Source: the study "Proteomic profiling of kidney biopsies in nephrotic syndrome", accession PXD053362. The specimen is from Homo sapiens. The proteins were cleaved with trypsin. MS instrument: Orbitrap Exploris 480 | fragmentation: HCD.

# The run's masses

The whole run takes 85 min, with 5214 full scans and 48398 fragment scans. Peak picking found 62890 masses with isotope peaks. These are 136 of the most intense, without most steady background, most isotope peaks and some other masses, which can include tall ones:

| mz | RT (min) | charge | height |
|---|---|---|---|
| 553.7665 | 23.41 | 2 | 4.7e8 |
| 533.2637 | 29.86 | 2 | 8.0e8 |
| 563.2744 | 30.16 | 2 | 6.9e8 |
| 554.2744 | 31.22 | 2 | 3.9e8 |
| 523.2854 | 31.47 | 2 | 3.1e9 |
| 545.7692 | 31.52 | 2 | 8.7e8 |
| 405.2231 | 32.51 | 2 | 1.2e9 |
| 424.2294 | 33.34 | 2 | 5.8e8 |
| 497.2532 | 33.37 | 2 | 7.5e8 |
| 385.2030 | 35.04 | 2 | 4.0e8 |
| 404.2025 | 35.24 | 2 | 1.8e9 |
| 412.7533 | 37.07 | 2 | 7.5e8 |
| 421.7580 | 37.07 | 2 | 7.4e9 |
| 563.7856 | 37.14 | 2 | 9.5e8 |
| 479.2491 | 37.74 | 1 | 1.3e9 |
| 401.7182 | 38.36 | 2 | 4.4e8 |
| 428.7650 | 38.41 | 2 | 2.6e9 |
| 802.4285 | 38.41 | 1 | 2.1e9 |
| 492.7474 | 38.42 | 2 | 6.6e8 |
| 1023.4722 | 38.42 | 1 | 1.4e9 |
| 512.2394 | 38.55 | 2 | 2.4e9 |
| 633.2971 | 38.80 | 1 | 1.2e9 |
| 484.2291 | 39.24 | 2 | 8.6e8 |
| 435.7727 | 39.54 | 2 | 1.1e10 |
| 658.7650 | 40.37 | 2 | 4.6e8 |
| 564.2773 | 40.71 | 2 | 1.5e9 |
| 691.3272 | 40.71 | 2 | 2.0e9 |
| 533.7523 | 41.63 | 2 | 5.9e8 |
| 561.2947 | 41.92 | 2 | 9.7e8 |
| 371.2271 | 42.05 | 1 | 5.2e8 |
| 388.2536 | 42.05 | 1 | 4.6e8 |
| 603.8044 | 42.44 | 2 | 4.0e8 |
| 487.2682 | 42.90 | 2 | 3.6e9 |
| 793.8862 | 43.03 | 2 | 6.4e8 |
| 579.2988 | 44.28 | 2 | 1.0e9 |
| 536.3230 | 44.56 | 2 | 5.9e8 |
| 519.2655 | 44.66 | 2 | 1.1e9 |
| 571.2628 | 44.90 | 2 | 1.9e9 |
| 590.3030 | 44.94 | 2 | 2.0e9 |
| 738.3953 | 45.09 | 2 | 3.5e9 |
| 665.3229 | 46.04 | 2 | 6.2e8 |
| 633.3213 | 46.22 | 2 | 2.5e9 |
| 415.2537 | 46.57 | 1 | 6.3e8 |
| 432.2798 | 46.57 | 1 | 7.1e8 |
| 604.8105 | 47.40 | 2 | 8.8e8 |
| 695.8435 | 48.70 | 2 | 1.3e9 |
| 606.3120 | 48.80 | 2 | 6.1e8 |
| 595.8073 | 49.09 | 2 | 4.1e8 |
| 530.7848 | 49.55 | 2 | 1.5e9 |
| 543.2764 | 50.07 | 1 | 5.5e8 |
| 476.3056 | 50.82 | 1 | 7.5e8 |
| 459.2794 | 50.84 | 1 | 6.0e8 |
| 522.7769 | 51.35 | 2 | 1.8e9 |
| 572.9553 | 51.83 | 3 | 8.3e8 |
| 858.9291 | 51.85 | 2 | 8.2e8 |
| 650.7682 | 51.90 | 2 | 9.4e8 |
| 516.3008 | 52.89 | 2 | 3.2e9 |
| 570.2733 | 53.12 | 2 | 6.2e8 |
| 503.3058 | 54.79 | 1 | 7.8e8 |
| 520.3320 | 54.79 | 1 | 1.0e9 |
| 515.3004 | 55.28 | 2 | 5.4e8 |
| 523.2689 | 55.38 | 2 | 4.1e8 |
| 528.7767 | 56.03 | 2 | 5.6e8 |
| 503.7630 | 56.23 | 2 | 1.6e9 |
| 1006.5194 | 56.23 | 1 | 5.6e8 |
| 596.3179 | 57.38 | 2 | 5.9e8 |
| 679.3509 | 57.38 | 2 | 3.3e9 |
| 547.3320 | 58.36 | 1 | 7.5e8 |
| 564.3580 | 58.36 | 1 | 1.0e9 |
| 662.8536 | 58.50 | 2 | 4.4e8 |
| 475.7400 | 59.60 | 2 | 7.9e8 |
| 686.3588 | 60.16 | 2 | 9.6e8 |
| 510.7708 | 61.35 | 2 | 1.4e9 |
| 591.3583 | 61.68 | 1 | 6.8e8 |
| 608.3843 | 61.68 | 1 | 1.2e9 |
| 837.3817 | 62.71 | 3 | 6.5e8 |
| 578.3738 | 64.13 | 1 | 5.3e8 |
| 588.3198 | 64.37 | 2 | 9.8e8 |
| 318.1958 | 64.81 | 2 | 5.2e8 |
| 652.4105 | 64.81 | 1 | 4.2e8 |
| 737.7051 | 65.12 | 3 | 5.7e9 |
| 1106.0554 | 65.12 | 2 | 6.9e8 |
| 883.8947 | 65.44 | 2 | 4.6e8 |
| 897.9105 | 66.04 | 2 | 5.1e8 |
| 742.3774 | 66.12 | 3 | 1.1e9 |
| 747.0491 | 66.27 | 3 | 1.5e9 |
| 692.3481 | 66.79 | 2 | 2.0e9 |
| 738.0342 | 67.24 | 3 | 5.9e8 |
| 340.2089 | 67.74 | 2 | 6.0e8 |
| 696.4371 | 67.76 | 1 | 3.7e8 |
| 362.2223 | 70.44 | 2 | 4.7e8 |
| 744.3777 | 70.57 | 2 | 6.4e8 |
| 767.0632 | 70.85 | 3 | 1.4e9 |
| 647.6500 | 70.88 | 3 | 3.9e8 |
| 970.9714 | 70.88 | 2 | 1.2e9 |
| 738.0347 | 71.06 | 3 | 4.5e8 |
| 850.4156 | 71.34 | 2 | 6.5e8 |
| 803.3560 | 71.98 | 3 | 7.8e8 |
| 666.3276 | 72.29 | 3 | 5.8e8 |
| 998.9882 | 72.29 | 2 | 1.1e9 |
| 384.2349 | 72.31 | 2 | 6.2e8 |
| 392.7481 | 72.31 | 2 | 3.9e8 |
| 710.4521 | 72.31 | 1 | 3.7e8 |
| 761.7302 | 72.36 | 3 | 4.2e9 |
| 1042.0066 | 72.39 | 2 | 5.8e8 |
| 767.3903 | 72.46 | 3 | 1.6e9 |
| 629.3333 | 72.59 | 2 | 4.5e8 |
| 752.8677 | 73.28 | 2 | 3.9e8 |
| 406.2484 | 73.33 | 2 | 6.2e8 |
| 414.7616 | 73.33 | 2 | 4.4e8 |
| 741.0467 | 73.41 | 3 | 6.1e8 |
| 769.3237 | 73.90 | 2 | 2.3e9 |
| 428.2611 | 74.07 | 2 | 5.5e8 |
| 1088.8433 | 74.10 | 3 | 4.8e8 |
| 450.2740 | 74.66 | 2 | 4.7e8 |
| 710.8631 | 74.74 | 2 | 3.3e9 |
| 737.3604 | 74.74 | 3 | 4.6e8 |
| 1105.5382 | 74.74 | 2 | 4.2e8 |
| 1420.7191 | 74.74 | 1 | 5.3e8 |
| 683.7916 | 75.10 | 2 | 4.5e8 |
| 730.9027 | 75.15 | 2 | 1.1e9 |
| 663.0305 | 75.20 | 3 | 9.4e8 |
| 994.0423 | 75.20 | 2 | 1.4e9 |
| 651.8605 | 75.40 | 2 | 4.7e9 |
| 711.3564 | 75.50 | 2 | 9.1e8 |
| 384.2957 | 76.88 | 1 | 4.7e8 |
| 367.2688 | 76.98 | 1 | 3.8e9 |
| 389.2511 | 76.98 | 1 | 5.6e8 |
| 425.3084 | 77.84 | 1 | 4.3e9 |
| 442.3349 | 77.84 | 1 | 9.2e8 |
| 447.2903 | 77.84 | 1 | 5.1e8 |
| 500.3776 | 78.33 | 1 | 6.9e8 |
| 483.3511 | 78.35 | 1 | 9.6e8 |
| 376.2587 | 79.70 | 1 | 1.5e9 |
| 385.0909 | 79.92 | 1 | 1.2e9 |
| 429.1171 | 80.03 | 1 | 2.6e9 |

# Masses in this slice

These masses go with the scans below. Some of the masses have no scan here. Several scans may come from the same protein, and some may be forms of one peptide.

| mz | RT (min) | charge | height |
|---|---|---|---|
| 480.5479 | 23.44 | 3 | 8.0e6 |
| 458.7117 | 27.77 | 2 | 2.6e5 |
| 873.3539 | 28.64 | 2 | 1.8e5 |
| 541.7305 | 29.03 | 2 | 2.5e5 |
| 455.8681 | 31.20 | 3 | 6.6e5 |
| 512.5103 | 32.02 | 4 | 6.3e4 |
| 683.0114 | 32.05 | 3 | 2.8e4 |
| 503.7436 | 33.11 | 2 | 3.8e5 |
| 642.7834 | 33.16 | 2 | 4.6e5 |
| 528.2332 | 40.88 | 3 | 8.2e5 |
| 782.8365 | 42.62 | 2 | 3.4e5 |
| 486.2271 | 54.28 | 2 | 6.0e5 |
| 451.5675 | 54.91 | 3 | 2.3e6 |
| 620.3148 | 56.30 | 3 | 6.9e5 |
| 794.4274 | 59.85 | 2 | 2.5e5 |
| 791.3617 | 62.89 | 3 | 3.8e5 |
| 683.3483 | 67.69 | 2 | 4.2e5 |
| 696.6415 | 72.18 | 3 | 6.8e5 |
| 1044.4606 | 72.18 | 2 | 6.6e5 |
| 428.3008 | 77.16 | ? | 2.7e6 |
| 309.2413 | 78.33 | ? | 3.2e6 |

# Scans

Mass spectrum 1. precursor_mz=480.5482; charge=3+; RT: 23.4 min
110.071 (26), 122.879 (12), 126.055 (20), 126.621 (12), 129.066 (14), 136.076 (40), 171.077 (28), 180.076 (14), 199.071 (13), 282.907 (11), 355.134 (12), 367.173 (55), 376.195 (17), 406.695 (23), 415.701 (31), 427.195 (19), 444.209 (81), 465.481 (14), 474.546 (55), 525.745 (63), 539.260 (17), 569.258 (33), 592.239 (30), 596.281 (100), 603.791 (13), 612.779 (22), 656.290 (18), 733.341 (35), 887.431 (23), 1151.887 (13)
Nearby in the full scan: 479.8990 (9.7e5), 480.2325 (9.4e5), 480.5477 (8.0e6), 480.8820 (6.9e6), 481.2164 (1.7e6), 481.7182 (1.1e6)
Possible peptides: {"QSSSYGPHGYGSGR": 0.99}
Protein: Hornerin (HRNR, Q86YZ3), a common contaminant
Fragment annotation:
110.07 imm. H
136.08 imm. Y
199.07 b2-NH3+
367.17 y7++
376.20 y4+
406.70 y8-H2O++
415.70 y8++
444.21 y9++
474.55 precursor-H2O+++
525.75 y10++
539.26 y5+
569.26 y11++
592.24 b6-H2O+
596.28 y6+
612.78 y12++
656.29 y13++
733.34 y7+

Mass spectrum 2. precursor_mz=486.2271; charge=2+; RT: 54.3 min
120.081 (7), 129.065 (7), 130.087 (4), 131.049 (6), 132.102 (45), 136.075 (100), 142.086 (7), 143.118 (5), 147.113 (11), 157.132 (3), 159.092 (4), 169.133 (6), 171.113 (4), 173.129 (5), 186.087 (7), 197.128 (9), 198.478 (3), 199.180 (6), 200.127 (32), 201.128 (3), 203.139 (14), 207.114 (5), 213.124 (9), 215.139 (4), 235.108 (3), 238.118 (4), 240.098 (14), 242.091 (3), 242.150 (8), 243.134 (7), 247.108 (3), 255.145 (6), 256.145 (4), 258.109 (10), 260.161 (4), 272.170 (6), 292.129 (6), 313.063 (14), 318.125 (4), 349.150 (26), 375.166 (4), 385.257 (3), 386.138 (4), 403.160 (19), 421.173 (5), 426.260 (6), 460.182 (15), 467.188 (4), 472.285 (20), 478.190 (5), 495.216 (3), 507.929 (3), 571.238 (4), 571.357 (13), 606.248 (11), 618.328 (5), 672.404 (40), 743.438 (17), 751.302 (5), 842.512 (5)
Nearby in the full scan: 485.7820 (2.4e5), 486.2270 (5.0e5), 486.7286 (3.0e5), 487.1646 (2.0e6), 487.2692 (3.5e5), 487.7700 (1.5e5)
Possible peptides: {"EQYGQYAL": 0.99}
Protein: Desmoglein-1 (DSG1, Q02413), a common contaminant
Fragment annotation:
132.10 y1+
136.08 imm. Y
203.14 y2+
240.10 b2-H2O+
258.11 b2+
349.15 int QYG
403.16 b3-H2O+
421.17 b3+
460.18 b4-H2O+
478.19 b4+
606.25 b5+
751.30 b6-H2O+

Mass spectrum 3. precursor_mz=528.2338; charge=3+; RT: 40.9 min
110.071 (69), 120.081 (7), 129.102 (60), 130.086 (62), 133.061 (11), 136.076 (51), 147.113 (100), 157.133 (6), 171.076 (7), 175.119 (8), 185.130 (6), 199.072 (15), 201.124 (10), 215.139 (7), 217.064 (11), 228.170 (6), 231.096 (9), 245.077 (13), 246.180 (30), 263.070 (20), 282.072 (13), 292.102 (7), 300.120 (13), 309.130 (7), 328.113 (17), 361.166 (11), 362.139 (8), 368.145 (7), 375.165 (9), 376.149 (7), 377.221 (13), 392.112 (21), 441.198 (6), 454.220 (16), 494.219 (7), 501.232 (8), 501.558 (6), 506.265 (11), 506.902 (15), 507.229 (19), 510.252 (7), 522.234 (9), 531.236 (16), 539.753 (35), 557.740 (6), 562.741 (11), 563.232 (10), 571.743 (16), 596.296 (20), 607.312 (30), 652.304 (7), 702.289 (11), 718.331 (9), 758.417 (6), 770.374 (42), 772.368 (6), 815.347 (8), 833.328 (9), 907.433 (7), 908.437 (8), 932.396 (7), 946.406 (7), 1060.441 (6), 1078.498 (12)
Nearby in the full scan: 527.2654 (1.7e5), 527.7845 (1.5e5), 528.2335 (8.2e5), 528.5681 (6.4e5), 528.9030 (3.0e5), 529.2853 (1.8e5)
Possible peptides: {"M[Oxidation]DEIGNHYTEMVK": 0.99}
Protein: Protein POF1B (POF1B, Q8WVV4)
Fragment annotation:
110.07 imm. H
129.10 y1-H2O+
130.09 y1-NH3+
136.08 imm. Y
147.11 y1+
199.07 b2-CH4SO+
228.17 y2-H2O+
231.10 int TE
245.08 int DE
246.18 y2+
263.07 b2+
309.13 int GNH
328.11 b3-CH4SO+
362.14 int TEM
377.22 y3+
392.11 b3+
441.20 b4-CH4SO+
454.22 y7++
506.27 y4+
506.90 precursor-CH4SO+++
522.23 precursor-H2O+++
531.24 y9-NH3++
539.75 y9++
596.30 y10++
607.31 y5+
652.30 y11-NH3++
718.33 y12++
770.37 y6+
907.43 y7+
1078.50 y9+

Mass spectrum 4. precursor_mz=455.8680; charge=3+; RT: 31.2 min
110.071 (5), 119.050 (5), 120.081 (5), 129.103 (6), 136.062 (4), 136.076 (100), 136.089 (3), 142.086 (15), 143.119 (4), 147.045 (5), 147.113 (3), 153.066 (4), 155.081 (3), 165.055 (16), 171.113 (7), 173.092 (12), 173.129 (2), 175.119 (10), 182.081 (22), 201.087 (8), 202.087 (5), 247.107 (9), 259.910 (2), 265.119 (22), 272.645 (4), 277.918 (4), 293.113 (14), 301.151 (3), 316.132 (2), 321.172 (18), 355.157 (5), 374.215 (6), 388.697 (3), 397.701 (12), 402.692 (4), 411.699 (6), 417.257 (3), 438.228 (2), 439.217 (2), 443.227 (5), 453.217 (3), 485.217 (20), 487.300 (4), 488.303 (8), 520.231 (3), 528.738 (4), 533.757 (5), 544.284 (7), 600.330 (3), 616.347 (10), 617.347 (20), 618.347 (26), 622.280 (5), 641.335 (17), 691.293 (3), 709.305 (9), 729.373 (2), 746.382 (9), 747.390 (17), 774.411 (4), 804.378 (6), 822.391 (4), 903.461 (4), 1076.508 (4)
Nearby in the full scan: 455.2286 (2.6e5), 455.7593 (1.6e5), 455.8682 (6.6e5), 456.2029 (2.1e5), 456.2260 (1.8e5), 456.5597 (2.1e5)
Possible peptides: {"AEFHHSIM[Oxidation]SQY": 0.99}
Protein: Desmoglein-1 (DSG1, Q02413), a common contaminant
Fragment annotation:
110.07 imm. H
120.08 imm. F
136.08 imm. Y
173.09 a2+
182.08 y1+
201.09 b2+
293.11 y2-NH3+
355.16 b6++
402.69 b7-H2O++
411.70 b7++
485.22 b4+
528.74 b9++
622.28 b5+
691.29 b6-H2O+
709.31 b6+
804.38 b7-H2O+
822.39 b7+

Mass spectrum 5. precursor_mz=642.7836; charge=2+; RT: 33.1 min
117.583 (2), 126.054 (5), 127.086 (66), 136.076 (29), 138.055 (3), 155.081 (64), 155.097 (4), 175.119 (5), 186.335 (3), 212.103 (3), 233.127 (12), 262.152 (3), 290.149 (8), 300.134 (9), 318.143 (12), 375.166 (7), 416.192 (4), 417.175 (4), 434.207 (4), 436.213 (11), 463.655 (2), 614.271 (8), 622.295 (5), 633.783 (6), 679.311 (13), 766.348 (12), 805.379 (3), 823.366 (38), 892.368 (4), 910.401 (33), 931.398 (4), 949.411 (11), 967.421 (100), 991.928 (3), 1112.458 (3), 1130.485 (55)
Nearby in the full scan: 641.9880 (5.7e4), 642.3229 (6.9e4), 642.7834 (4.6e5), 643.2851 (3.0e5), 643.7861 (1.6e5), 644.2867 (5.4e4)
Possible peptides: {"GPYGSGSGWSSSR": 0.99}
Protein: Hornerin (HRNR, Q86YZ3), a common contaminant
Fragment annotation:
127.09 a2+
136.08 imm. Y
155.08 b2+
175.12 y1+
262.15 y2+
290.15 a3+
300.13 b3-H2O+
318.14 b3+
375.17 b4+
436.21 y4+
614.27 y12++
622.30 y5+
633.78 precursor-H2O++
679.31 y6+
766.35 y7+
823.37 y8+
910.40 y9+
949.41 y10-H2O+
967.42 y10+
1130.49 y11+

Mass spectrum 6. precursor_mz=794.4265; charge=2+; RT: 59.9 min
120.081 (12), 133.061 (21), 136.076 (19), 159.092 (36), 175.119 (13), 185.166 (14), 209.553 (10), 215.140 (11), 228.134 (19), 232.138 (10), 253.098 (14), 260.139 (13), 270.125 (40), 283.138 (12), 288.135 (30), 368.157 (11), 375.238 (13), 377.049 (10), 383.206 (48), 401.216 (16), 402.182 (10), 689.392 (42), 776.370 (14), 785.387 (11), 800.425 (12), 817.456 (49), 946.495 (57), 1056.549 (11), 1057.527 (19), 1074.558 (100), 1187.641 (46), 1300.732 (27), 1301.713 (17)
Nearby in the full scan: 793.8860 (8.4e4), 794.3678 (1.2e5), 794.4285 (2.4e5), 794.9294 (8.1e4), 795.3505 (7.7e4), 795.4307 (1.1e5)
Possible peptides: {"WTLLQEQGTK[Formyl]TVR": 0.70, "WTLLQEQGT[Formyl]KTVR": 0.15, "another sequence or form": 0.15}
The peaks do not settle the modification site.
Protein: Keratin, type II cytoskeletal 6B (KRT6B, P04259) (or a close relative), a common contaminant, if the peptide is right
Fragment annotation for the first candidate:
159.09 imm. W
175.12 y1+
215.14 int TL
260.14 a2+
270.13 b2-H2O+
288.14 b2+
375.24 y3+
383.21 b3-H2O+
401.22 b3+
689.39 y6+
800.43 y7-NH3+
817.46 y7+
946.50 y8+
1056.55 y9-H2O+
1057.53 b9+
1074.56 y9+
1187.64 y10+
1300.73 y11+

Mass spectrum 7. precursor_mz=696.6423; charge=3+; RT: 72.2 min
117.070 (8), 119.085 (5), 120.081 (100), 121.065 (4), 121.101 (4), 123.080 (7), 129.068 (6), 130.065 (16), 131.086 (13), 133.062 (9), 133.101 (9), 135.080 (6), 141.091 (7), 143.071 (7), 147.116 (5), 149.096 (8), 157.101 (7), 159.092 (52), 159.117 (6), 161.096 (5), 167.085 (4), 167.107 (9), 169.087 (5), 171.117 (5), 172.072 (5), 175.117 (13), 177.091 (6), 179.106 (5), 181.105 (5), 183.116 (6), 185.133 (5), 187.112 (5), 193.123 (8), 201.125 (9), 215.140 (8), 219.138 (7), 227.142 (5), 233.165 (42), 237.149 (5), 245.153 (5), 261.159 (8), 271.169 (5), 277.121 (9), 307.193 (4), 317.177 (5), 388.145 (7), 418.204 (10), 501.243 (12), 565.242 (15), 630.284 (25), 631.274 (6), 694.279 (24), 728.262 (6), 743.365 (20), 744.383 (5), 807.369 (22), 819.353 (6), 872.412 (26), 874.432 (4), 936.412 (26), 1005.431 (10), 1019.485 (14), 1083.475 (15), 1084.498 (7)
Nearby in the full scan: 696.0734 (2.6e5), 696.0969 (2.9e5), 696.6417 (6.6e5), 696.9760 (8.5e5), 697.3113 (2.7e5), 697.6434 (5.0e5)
Possible peptides: {"FISGNEGNWFEIEM[Oxidation]NER": 0.99}
Protein: Desmoglein-1 (DSG1, Q02413), a common contaminant
Fragment annotation:
120.08 imm. F
159.09 imm. W
172.07 int GN
175.12 y1+
233.17 a2+
261.16 b2+
388.15 int SGNE
418.20 y3+
501.24 b5-H2O+
565.24 y4+
630.28 b6-H2O+
631.27 b6-NH3+
694.28 y5+
743.37 y6-CH4SO+
807.37 y6+
819.35 b8+
872.41 y7-CH4SO+
936.41 y7+
1005.43 b9+
1083.48 y8+

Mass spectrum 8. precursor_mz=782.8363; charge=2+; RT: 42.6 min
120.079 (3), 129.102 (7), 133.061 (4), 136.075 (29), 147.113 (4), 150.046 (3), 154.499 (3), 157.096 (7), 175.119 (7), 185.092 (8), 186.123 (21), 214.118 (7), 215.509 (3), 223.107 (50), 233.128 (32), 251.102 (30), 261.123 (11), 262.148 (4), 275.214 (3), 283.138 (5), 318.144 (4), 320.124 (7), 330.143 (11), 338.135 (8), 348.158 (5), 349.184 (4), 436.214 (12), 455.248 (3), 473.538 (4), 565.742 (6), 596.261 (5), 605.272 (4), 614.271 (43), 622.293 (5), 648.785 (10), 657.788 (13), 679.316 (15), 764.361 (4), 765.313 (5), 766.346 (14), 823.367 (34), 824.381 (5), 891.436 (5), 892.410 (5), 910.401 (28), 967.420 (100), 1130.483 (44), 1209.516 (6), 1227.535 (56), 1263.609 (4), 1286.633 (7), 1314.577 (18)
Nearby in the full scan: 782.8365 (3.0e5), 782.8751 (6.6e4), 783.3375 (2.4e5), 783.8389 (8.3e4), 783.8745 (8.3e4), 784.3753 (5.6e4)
Possible peptides: {"SYSPYGSGSGWSSSR": 0.99}
Protein: Hornerin (HRNR, Q86YZ3), a common contaminant
Fragment annotation:
136.08 imm. Y
157.10 int SP-CO
175.12 y1+
185.09 int SP
223.11 a2+
233.13 int PY-CO
251.10 b2+
261.12 int PY
262.15 y2+
318.14 int PYG
320.12 b3-H2O+
330.14 int YSP-H2O
338.14 b3+
348.16 int YSP
349.18 y3+
436.21 y4+
565.74 y11++
605.27 y5-NH3+
614.27 y12++
622.29 y5+
648.79 y13-H2O++
657.79 y13++
679.32 y6+
766.35 y7+
823.37 y8+
910.40 y9+
967.42 y10+
1130.48 y11+
1209.52 y12-H2O+
1227.54 y12+
1314.58 y13+

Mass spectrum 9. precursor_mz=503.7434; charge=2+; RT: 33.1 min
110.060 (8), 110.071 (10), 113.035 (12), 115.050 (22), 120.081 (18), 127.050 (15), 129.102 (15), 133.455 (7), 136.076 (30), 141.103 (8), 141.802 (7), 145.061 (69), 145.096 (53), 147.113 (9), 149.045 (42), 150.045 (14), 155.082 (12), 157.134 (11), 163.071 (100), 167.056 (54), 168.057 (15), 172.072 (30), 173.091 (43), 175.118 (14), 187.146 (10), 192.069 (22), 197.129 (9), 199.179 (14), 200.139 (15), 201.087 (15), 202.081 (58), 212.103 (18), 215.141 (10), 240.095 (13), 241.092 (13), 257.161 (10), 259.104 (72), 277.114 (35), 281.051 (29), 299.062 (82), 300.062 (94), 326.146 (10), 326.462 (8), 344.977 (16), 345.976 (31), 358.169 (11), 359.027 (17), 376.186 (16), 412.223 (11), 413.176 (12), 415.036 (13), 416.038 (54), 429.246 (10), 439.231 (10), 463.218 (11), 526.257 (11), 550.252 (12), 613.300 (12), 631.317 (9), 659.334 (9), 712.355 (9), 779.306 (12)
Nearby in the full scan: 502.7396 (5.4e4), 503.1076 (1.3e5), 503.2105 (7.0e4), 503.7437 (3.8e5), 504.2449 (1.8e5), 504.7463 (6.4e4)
Possible peptides: {"ATGGGLSSVGGGS": 0.99}
Protein: Keratin, type II cytoskeletal 6B (KRT6B, P04259) (or a close relative), a common contaminant
Fragment annotation:
145.06 y2-H2O+
145.10 a2+
155.08 b2-H2O+
163.07 y2+
172.07 int GGG
173.09 b2+
202.08 y3-H2O+
212.10 b3-H2O+
259.10 y4-H2O+
277.11 y4+
326.15 b5-H2O+
358.17 y5-H2O+
376.19 y5+
439.23 b6-H2O+
463.22 y6+
526.26 b7-H2O+
550.25 y7+
613.30 b8-H2O+
631.32 b8+
712.36 b9-H2O+

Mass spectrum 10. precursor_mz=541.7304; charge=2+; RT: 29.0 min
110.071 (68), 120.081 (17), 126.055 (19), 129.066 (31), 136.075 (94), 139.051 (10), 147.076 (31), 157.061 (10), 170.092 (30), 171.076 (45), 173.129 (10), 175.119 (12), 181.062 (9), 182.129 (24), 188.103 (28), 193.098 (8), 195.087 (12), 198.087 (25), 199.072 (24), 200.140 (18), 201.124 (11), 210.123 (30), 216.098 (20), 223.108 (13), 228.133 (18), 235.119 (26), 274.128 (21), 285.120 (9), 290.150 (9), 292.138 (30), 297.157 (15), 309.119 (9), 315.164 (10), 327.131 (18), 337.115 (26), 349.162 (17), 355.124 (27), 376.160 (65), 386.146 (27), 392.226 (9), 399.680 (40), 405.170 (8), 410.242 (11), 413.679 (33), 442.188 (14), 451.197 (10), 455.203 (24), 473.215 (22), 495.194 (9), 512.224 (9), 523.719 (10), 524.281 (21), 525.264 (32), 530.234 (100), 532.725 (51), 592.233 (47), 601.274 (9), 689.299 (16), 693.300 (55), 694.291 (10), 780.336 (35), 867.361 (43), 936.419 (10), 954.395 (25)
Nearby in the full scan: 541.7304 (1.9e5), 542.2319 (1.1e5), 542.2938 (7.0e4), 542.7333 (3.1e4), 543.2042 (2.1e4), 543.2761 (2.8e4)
Possible peptides: {"QSSSYGPHGY": 0.99}
Protein: Hornerin (HRNR, Q86YZ3), a common contaminant
Fragment annotation:
110.07 imm. H
136.08 imm. Y
188.10 a2+
195.09 int HG
198.09 b2-H2O+
199.07 b2-NH3+
216.10 b2+
235.12 int PH
285.12 b3-H2O+
292.14 int GPH
349.16 int GPHG
376.16 y3+
413.68 b8-H2O++
442.19 b9-H2O++
451.20 b9++
455.20 y4-H2O+
473.22 y4+
530.23 y5+
532.73 precursor-H2O++
592.23 b6-H2O+
689.30 b7-H2O+
693.30 y6+
780.34 y7+
867.36 y8+
954.40 y9+

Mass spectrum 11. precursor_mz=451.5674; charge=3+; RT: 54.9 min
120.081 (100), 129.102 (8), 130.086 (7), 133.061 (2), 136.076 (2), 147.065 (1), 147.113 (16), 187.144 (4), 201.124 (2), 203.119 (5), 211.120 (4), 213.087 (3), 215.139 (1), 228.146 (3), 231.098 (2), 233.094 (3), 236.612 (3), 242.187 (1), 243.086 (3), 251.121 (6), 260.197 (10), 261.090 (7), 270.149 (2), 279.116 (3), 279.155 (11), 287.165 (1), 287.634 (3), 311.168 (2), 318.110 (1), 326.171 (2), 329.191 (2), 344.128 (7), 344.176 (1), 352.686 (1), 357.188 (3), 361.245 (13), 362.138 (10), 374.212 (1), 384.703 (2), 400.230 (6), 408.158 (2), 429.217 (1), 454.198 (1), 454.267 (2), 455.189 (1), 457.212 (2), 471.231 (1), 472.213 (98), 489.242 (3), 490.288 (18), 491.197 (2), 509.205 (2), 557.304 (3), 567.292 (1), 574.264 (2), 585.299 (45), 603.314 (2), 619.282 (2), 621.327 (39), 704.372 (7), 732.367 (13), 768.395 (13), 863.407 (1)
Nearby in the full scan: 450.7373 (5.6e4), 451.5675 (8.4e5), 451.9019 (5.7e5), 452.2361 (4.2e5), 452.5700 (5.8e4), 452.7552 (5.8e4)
Possible peptides: {"AREDIFMETLK": 0.99}
Protein: Zinc-alpha-2-glycoprotein (AZGP1, P25311)
Fragment annotation:
120.08 imm. F
129.10 y1-H2O+
130.09 y1-NH3+
147.11 y1+
187.14 int TL-CO
211.12 b2-NH3+
213.09 int ET-H2O
215.14 int TL
228.15 b2+
231.10 int ET
233.09 int ME-CO
236.61 b4++
242.19 y2-H2O+
251.12 int FM-CO
260.20 y2+
261.09 int ME
279.12 int FM
311.17 y5++
329.19 a3+
344.13 int MET-H2O
357.19 b3+
361.25 y3+
362.14 int MET
384.70 y6++
408.16 int FME
455.19 b4-NH3+
472.21 b4+
490.29 y4+
509.21 int FMET
557.30 a5+
567.29 b5-H2O+
585.30 b5+
603.31 y5-H2O+
621.33 y5+
704.37 a6+
732.37 b6+
768.40 y6+
863.41 b7+

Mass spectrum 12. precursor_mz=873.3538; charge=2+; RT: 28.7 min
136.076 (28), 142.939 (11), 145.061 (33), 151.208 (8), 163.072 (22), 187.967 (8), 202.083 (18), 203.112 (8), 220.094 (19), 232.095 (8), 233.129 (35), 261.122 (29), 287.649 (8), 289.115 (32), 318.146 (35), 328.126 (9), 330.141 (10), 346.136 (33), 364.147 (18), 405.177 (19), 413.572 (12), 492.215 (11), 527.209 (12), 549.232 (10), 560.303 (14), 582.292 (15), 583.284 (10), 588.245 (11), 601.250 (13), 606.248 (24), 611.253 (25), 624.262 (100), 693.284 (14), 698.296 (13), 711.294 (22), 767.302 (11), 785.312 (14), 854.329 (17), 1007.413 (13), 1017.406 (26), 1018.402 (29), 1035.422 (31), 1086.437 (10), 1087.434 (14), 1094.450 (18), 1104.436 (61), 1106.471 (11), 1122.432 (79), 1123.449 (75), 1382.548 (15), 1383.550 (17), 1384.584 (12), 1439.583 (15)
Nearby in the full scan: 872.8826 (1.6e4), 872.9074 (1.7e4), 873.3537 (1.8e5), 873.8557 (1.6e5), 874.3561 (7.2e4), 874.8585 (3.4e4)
Possible peptides: {"HGSGSGQSSSYSPYGSGSG": 0.99}
Protein: Hornerin (HRNR, Q86YZ3), a common contaminant
Fragment annotation:
136.08 imm. Y
145.06 y2-H2O+
163.07 y2+
202.08 y3-H2O+
220.09 y3+
232.10 int SGS
233.13 int PY-CO
261.12 int PY
289.12 y4-H2O+
318.15 int PYG
330.14 int GSGQ
346.14 y5-H2O+
364.15 y5+
405.18 int SPYG
527.21 y6+
549.23 int PYGSGS
601.25 b13-H2O++
606.25 y7-H2O+
611.25 b7+
624.26 y7+
693.28 y8-H2O+
698.30 b8+
711.29 y8+
767.30 b9-H2O+
785.31 b9+
854.33 b10-H2O+
1007.41 a11+
1017.41 b11-H2O+
1018.40 b11-NH3+
1035.42 b11+
1094.45 a12+
1104.44 b12-H2O+
1122.43 b12+
1382.55 b14+
1383.55 b14+ 13C
1439.58 b15+

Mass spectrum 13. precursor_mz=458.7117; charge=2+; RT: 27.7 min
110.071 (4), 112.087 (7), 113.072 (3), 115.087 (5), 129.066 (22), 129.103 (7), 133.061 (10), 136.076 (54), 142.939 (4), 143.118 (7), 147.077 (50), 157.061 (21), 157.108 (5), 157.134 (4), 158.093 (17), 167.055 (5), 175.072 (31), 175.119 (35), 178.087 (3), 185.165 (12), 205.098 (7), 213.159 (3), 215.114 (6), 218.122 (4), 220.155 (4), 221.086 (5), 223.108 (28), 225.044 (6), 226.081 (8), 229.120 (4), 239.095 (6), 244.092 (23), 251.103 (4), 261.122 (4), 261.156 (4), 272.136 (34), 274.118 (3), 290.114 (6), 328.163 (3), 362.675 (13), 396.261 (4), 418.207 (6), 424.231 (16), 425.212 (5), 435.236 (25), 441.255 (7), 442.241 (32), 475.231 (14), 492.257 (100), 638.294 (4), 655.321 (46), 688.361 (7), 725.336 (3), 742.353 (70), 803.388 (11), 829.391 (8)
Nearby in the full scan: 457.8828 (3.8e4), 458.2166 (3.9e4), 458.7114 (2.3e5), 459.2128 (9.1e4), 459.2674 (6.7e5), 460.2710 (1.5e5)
Possible peptides: {"SSSYGPYR": 0.99}
Protein: Hornerin (HRNR, Q86YZ3), a common contaminant
Fragment annotation:
112.09 imm. R-NH3
136.08 imm. Y
147.08 a2+
157.06 b2-H2O+
157.11 y1-H2O+
158.09 y1-NH3+
175.07 b2+
175.12 y1+
223.11 int SY-CO
244.09 b3-H2O+
251.10 int SY
261.12 int PY
328.16 y5++
362.68 y6-H2O++
418.21 y3-NH3+
435.24 y3+
475.23 y4-NH3+
492.26 y4+
638.29 y5-NH3+
655.32 y5+
742.35 y6+
829.39 y7+

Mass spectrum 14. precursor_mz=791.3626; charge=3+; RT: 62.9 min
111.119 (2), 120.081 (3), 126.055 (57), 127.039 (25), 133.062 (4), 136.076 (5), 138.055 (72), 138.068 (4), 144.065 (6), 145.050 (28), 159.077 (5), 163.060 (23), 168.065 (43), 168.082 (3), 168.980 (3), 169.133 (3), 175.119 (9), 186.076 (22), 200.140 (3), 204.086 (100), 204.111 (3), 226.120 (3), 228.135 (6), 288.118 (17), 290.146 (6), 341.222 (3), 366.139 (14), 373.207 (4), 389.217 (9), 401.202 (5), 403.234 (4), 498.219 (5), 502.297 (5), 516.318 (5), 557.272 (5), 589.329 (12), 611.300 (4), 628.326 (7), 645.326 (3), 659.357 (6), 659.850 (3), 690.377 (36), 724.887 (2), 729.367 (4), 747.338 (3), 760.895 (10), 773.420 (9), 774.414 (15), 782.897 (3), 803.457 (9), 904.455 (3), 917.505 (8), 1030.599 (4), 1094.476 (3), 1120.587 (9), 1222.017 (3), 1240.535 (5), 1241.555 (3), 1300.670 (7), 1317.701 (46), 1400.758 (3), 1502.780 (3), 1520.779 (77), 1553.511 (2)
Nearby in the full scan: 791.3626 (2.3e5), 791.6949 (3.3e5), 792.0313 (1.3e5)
Possible peptides: {"TGEIN[Glycan:HexNAc2Hex4]ITSIVDR": 0.90}
Protein: Desmoglein-1 (DSG1, Q02413), a common contaminant
Fragment annotation:
138.06 oxonium HexNAc fragment
144.07 oxonium HexNAc fragment
159.08 b2+
168.07 oxonium HexNAc-2H2O
175.12 y1+
186.08 oxonium HexNAc-H2O
200.14 int IN-CO
204.09 oxonium HexNAc
228.14 int IN
288.12 b3+
290.15 y2+
366.14 oxonium HexHexNAc
373.21 a4+
389.22 y3+
401.20 b4+
498.22 b5-NH3+
502.30 y4+
589.33 y5+
611.30 b6-NH3+
628.33 b6+
659.36 Y0++
690.38 y6+
729.37 b7+
760.90 Y1++
803.46 y7+
917.51 y8+
1030.60 y9+
1317.70 Y0+
1520.78 Y1+

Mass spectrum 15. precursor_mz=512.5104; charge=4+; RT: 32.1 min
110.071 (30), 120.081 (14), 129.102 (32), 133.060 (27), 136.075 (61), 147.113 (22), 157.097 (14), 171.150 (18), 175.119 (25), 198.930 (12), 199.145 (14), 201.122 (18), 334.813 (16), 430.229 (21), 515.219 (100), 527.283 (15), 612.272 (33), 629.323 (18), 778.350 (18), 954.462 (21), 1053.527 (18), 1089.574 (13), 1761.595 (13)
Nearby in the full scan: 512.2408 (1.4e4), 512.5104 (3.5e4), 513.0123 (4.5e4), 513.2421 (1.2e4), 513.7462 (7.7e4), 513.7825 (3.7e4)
Possible peptides: {"DRQDPPSVVVTSHQAPGEK": 0.90}
Protein: Zinc-alpha-2-glycoprotein (AZGP1, P25311)
Fragment annotation:
110.07 imm. H
129.10 y1-H2O+
147.11 y1+
171.15 int VV-CO
199.15 int VV
201.12 int VT
430.23 y4+
515.22 b4+
612.27 b5+
629.32 y6+
778.35 b7-H2O+
954.46 y9+
1053.53 y10+

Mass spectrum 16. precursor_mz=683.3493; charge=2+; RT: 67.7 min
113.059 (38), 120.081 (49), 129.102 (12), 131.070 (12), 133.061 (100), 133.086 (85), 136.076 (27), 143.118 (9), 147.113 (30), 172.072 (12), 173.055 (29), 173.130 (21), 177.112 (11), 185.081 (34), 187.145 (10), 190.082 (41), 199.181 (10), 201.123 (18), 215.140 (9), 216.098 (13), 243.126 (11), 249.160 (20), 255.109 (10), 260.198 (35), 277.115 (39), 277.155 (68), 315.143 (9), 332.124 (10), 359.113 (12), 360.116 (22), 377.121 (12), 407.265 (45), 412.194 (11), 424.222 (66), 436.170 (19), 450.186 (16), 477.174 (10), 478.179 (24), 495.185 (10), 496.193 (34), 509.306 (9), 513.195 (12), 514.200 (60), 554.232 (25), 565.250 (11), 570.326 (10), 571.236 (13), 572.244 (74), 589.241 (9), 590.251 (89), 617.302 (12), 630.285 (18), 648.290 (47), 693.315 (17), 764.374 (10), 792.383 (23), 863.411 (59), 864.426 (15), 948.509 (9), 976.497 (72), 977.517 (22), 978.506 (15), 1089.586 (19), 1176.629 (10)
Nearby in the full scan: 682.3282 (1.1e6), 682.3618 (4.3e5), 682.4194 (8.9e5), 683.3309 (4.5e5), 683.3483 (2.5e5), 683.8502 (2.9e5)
Possible peptides: {"GSHPWQVALLSGN": 0.99}
Protein: Kallikrein-7 (KLK7, P49862)
Fragment annotation:
133.06 y1+
172.07 y2-H2O+
173.06 y2-NH3+
190.08 y2+
277.12 y3+
565.25 b5+
693.32 b6+
792.38 b7+
863.41 b8+
948.51 a9+
976.50 b9+
1089.59 b10+
1176.63 b11+

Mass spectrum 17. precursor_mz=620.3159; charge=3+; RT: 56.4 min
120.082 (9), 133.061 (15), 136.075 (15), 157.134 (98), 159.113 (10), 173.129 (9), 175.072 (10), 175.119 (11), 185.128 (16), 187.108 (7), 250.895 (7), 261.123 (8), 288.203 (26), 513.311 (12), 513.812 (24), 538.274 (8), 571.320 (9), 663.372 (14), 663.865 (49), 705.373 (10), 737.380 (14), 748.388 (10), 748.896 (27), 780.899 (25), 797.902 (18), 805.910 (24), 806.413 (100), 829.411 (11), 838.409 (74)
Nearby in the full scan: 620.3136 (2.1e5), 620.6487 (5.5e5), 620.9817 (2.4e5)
Possible peptides: {"ALNSM[Oxidation]GQ[Deamidated]DLERPLELR": 0.65, "another sequence or form": 0.35}
Protein: Desmoglein-1 (DSG1, Q02413), a common contaminant, if the peptide is right
Fragment annotation:
157.13 a2+
175.12 y1+
185.13 b2+
288.20 y2+
513.31 y8++
663.87 y11++
705.37 y12-CH4SO++
737.38 y12++
748.90 y13-CH4SO++
780.90 y13++
829.41 y14-NH3++

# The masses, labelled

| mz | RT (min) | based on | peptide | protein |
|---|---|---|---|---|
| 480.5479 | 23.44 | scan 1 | QSSSYGPHGYGSGR | HRNR, a contaminant |
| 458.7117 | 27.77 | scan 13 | SSSYGPYR | HRNR, a contaminant |
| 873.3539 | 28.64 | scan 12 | HGSGSGQSSSYSPYGSGSG | HRNR, a contaminant |
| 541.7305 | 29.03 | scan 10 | QSSSYGPHGY | HRNR, a contaminant |
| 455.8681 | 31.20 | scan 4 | AEFHHSIM[Oxidation]SQY | DSG1, a contaminant |
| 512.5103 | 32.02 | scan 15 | DRQDPPSVVVTSHQAPGEK | AZGP1 |
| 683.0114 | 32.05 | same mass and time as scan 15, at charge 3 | DRQDPPSVVVTSHQAPGEK | AZGP1 |
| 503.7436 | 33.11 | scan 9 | ATGGGLSSVGGGS | KRT6B (or a close relative), a contaminant |
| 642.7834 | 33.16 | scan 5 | GPYGSGSGWSSSR | HRNR, a contaminant |
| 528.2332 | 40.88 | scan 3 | M[Oxidation]DEIGNHYTEMVK | POF1B |
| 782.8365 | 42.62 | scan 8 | SYSPYGSGSGWSSSR | HRNR, a contaminant |
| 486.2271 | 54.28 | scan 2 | EQYGQYAL | DSG1, a contaminant |
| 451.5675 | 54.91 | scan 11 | AREDIFMETLK | AZGP1 |
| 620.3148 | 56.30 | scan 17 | ALNSM[Oxidation]GQ[Deamidated]DLERPLELR (uncertain) | DSG1, a contaminant, if the peptide is right |
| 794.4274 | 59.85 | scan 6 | WTLLQEQGTK[Formyl]TVR (uncertain) | KRT6B (or a close relative), a contaminant, if the peptide is right |
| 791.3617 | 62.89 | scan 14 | TGEIN[Glycan:HexNAc2Hex4]ITSIVDR | DSG1, a contaminant |
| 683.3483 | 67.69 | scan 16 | GSHPWQVALLSGN | KLK7 |
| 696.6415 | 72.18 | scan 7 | FISGNEGNWFEIEM[Oxidation]NER | DSG1, a contaminant |
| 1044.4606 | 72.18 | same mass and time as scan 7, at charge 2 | FISGNEGNWFEIEM[Oxidation]NER | DSG1, a contaminant |
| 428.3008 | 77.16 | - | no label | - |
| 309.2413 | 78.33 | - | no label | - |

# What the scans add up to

- Scans 1, 5, 8, 10, 12 and 13: 6 peptides of Hornerin (HRNR, Q86YZ3), a common contaminant. These scans cover residues 554-567, 1021-1028, 1484-1507 and 1965-1977 of its 2850 residues.
- Scans 2, 4, 7 and 14: 4 peptides of Desmoglein-1 (DSG1, Q02413), a common contaminant. These scans cover residues 106-117, 228-235, 309-325 and 355-365 of its 1049 residues. Scan 17 may belong here too.
- Scans 11 and 15: 2 peptides of Zinc-alpha-2-glycoprotein (AZGP1, P25311). These scans cover residues 92-102 and 202-220 of its 298 residues.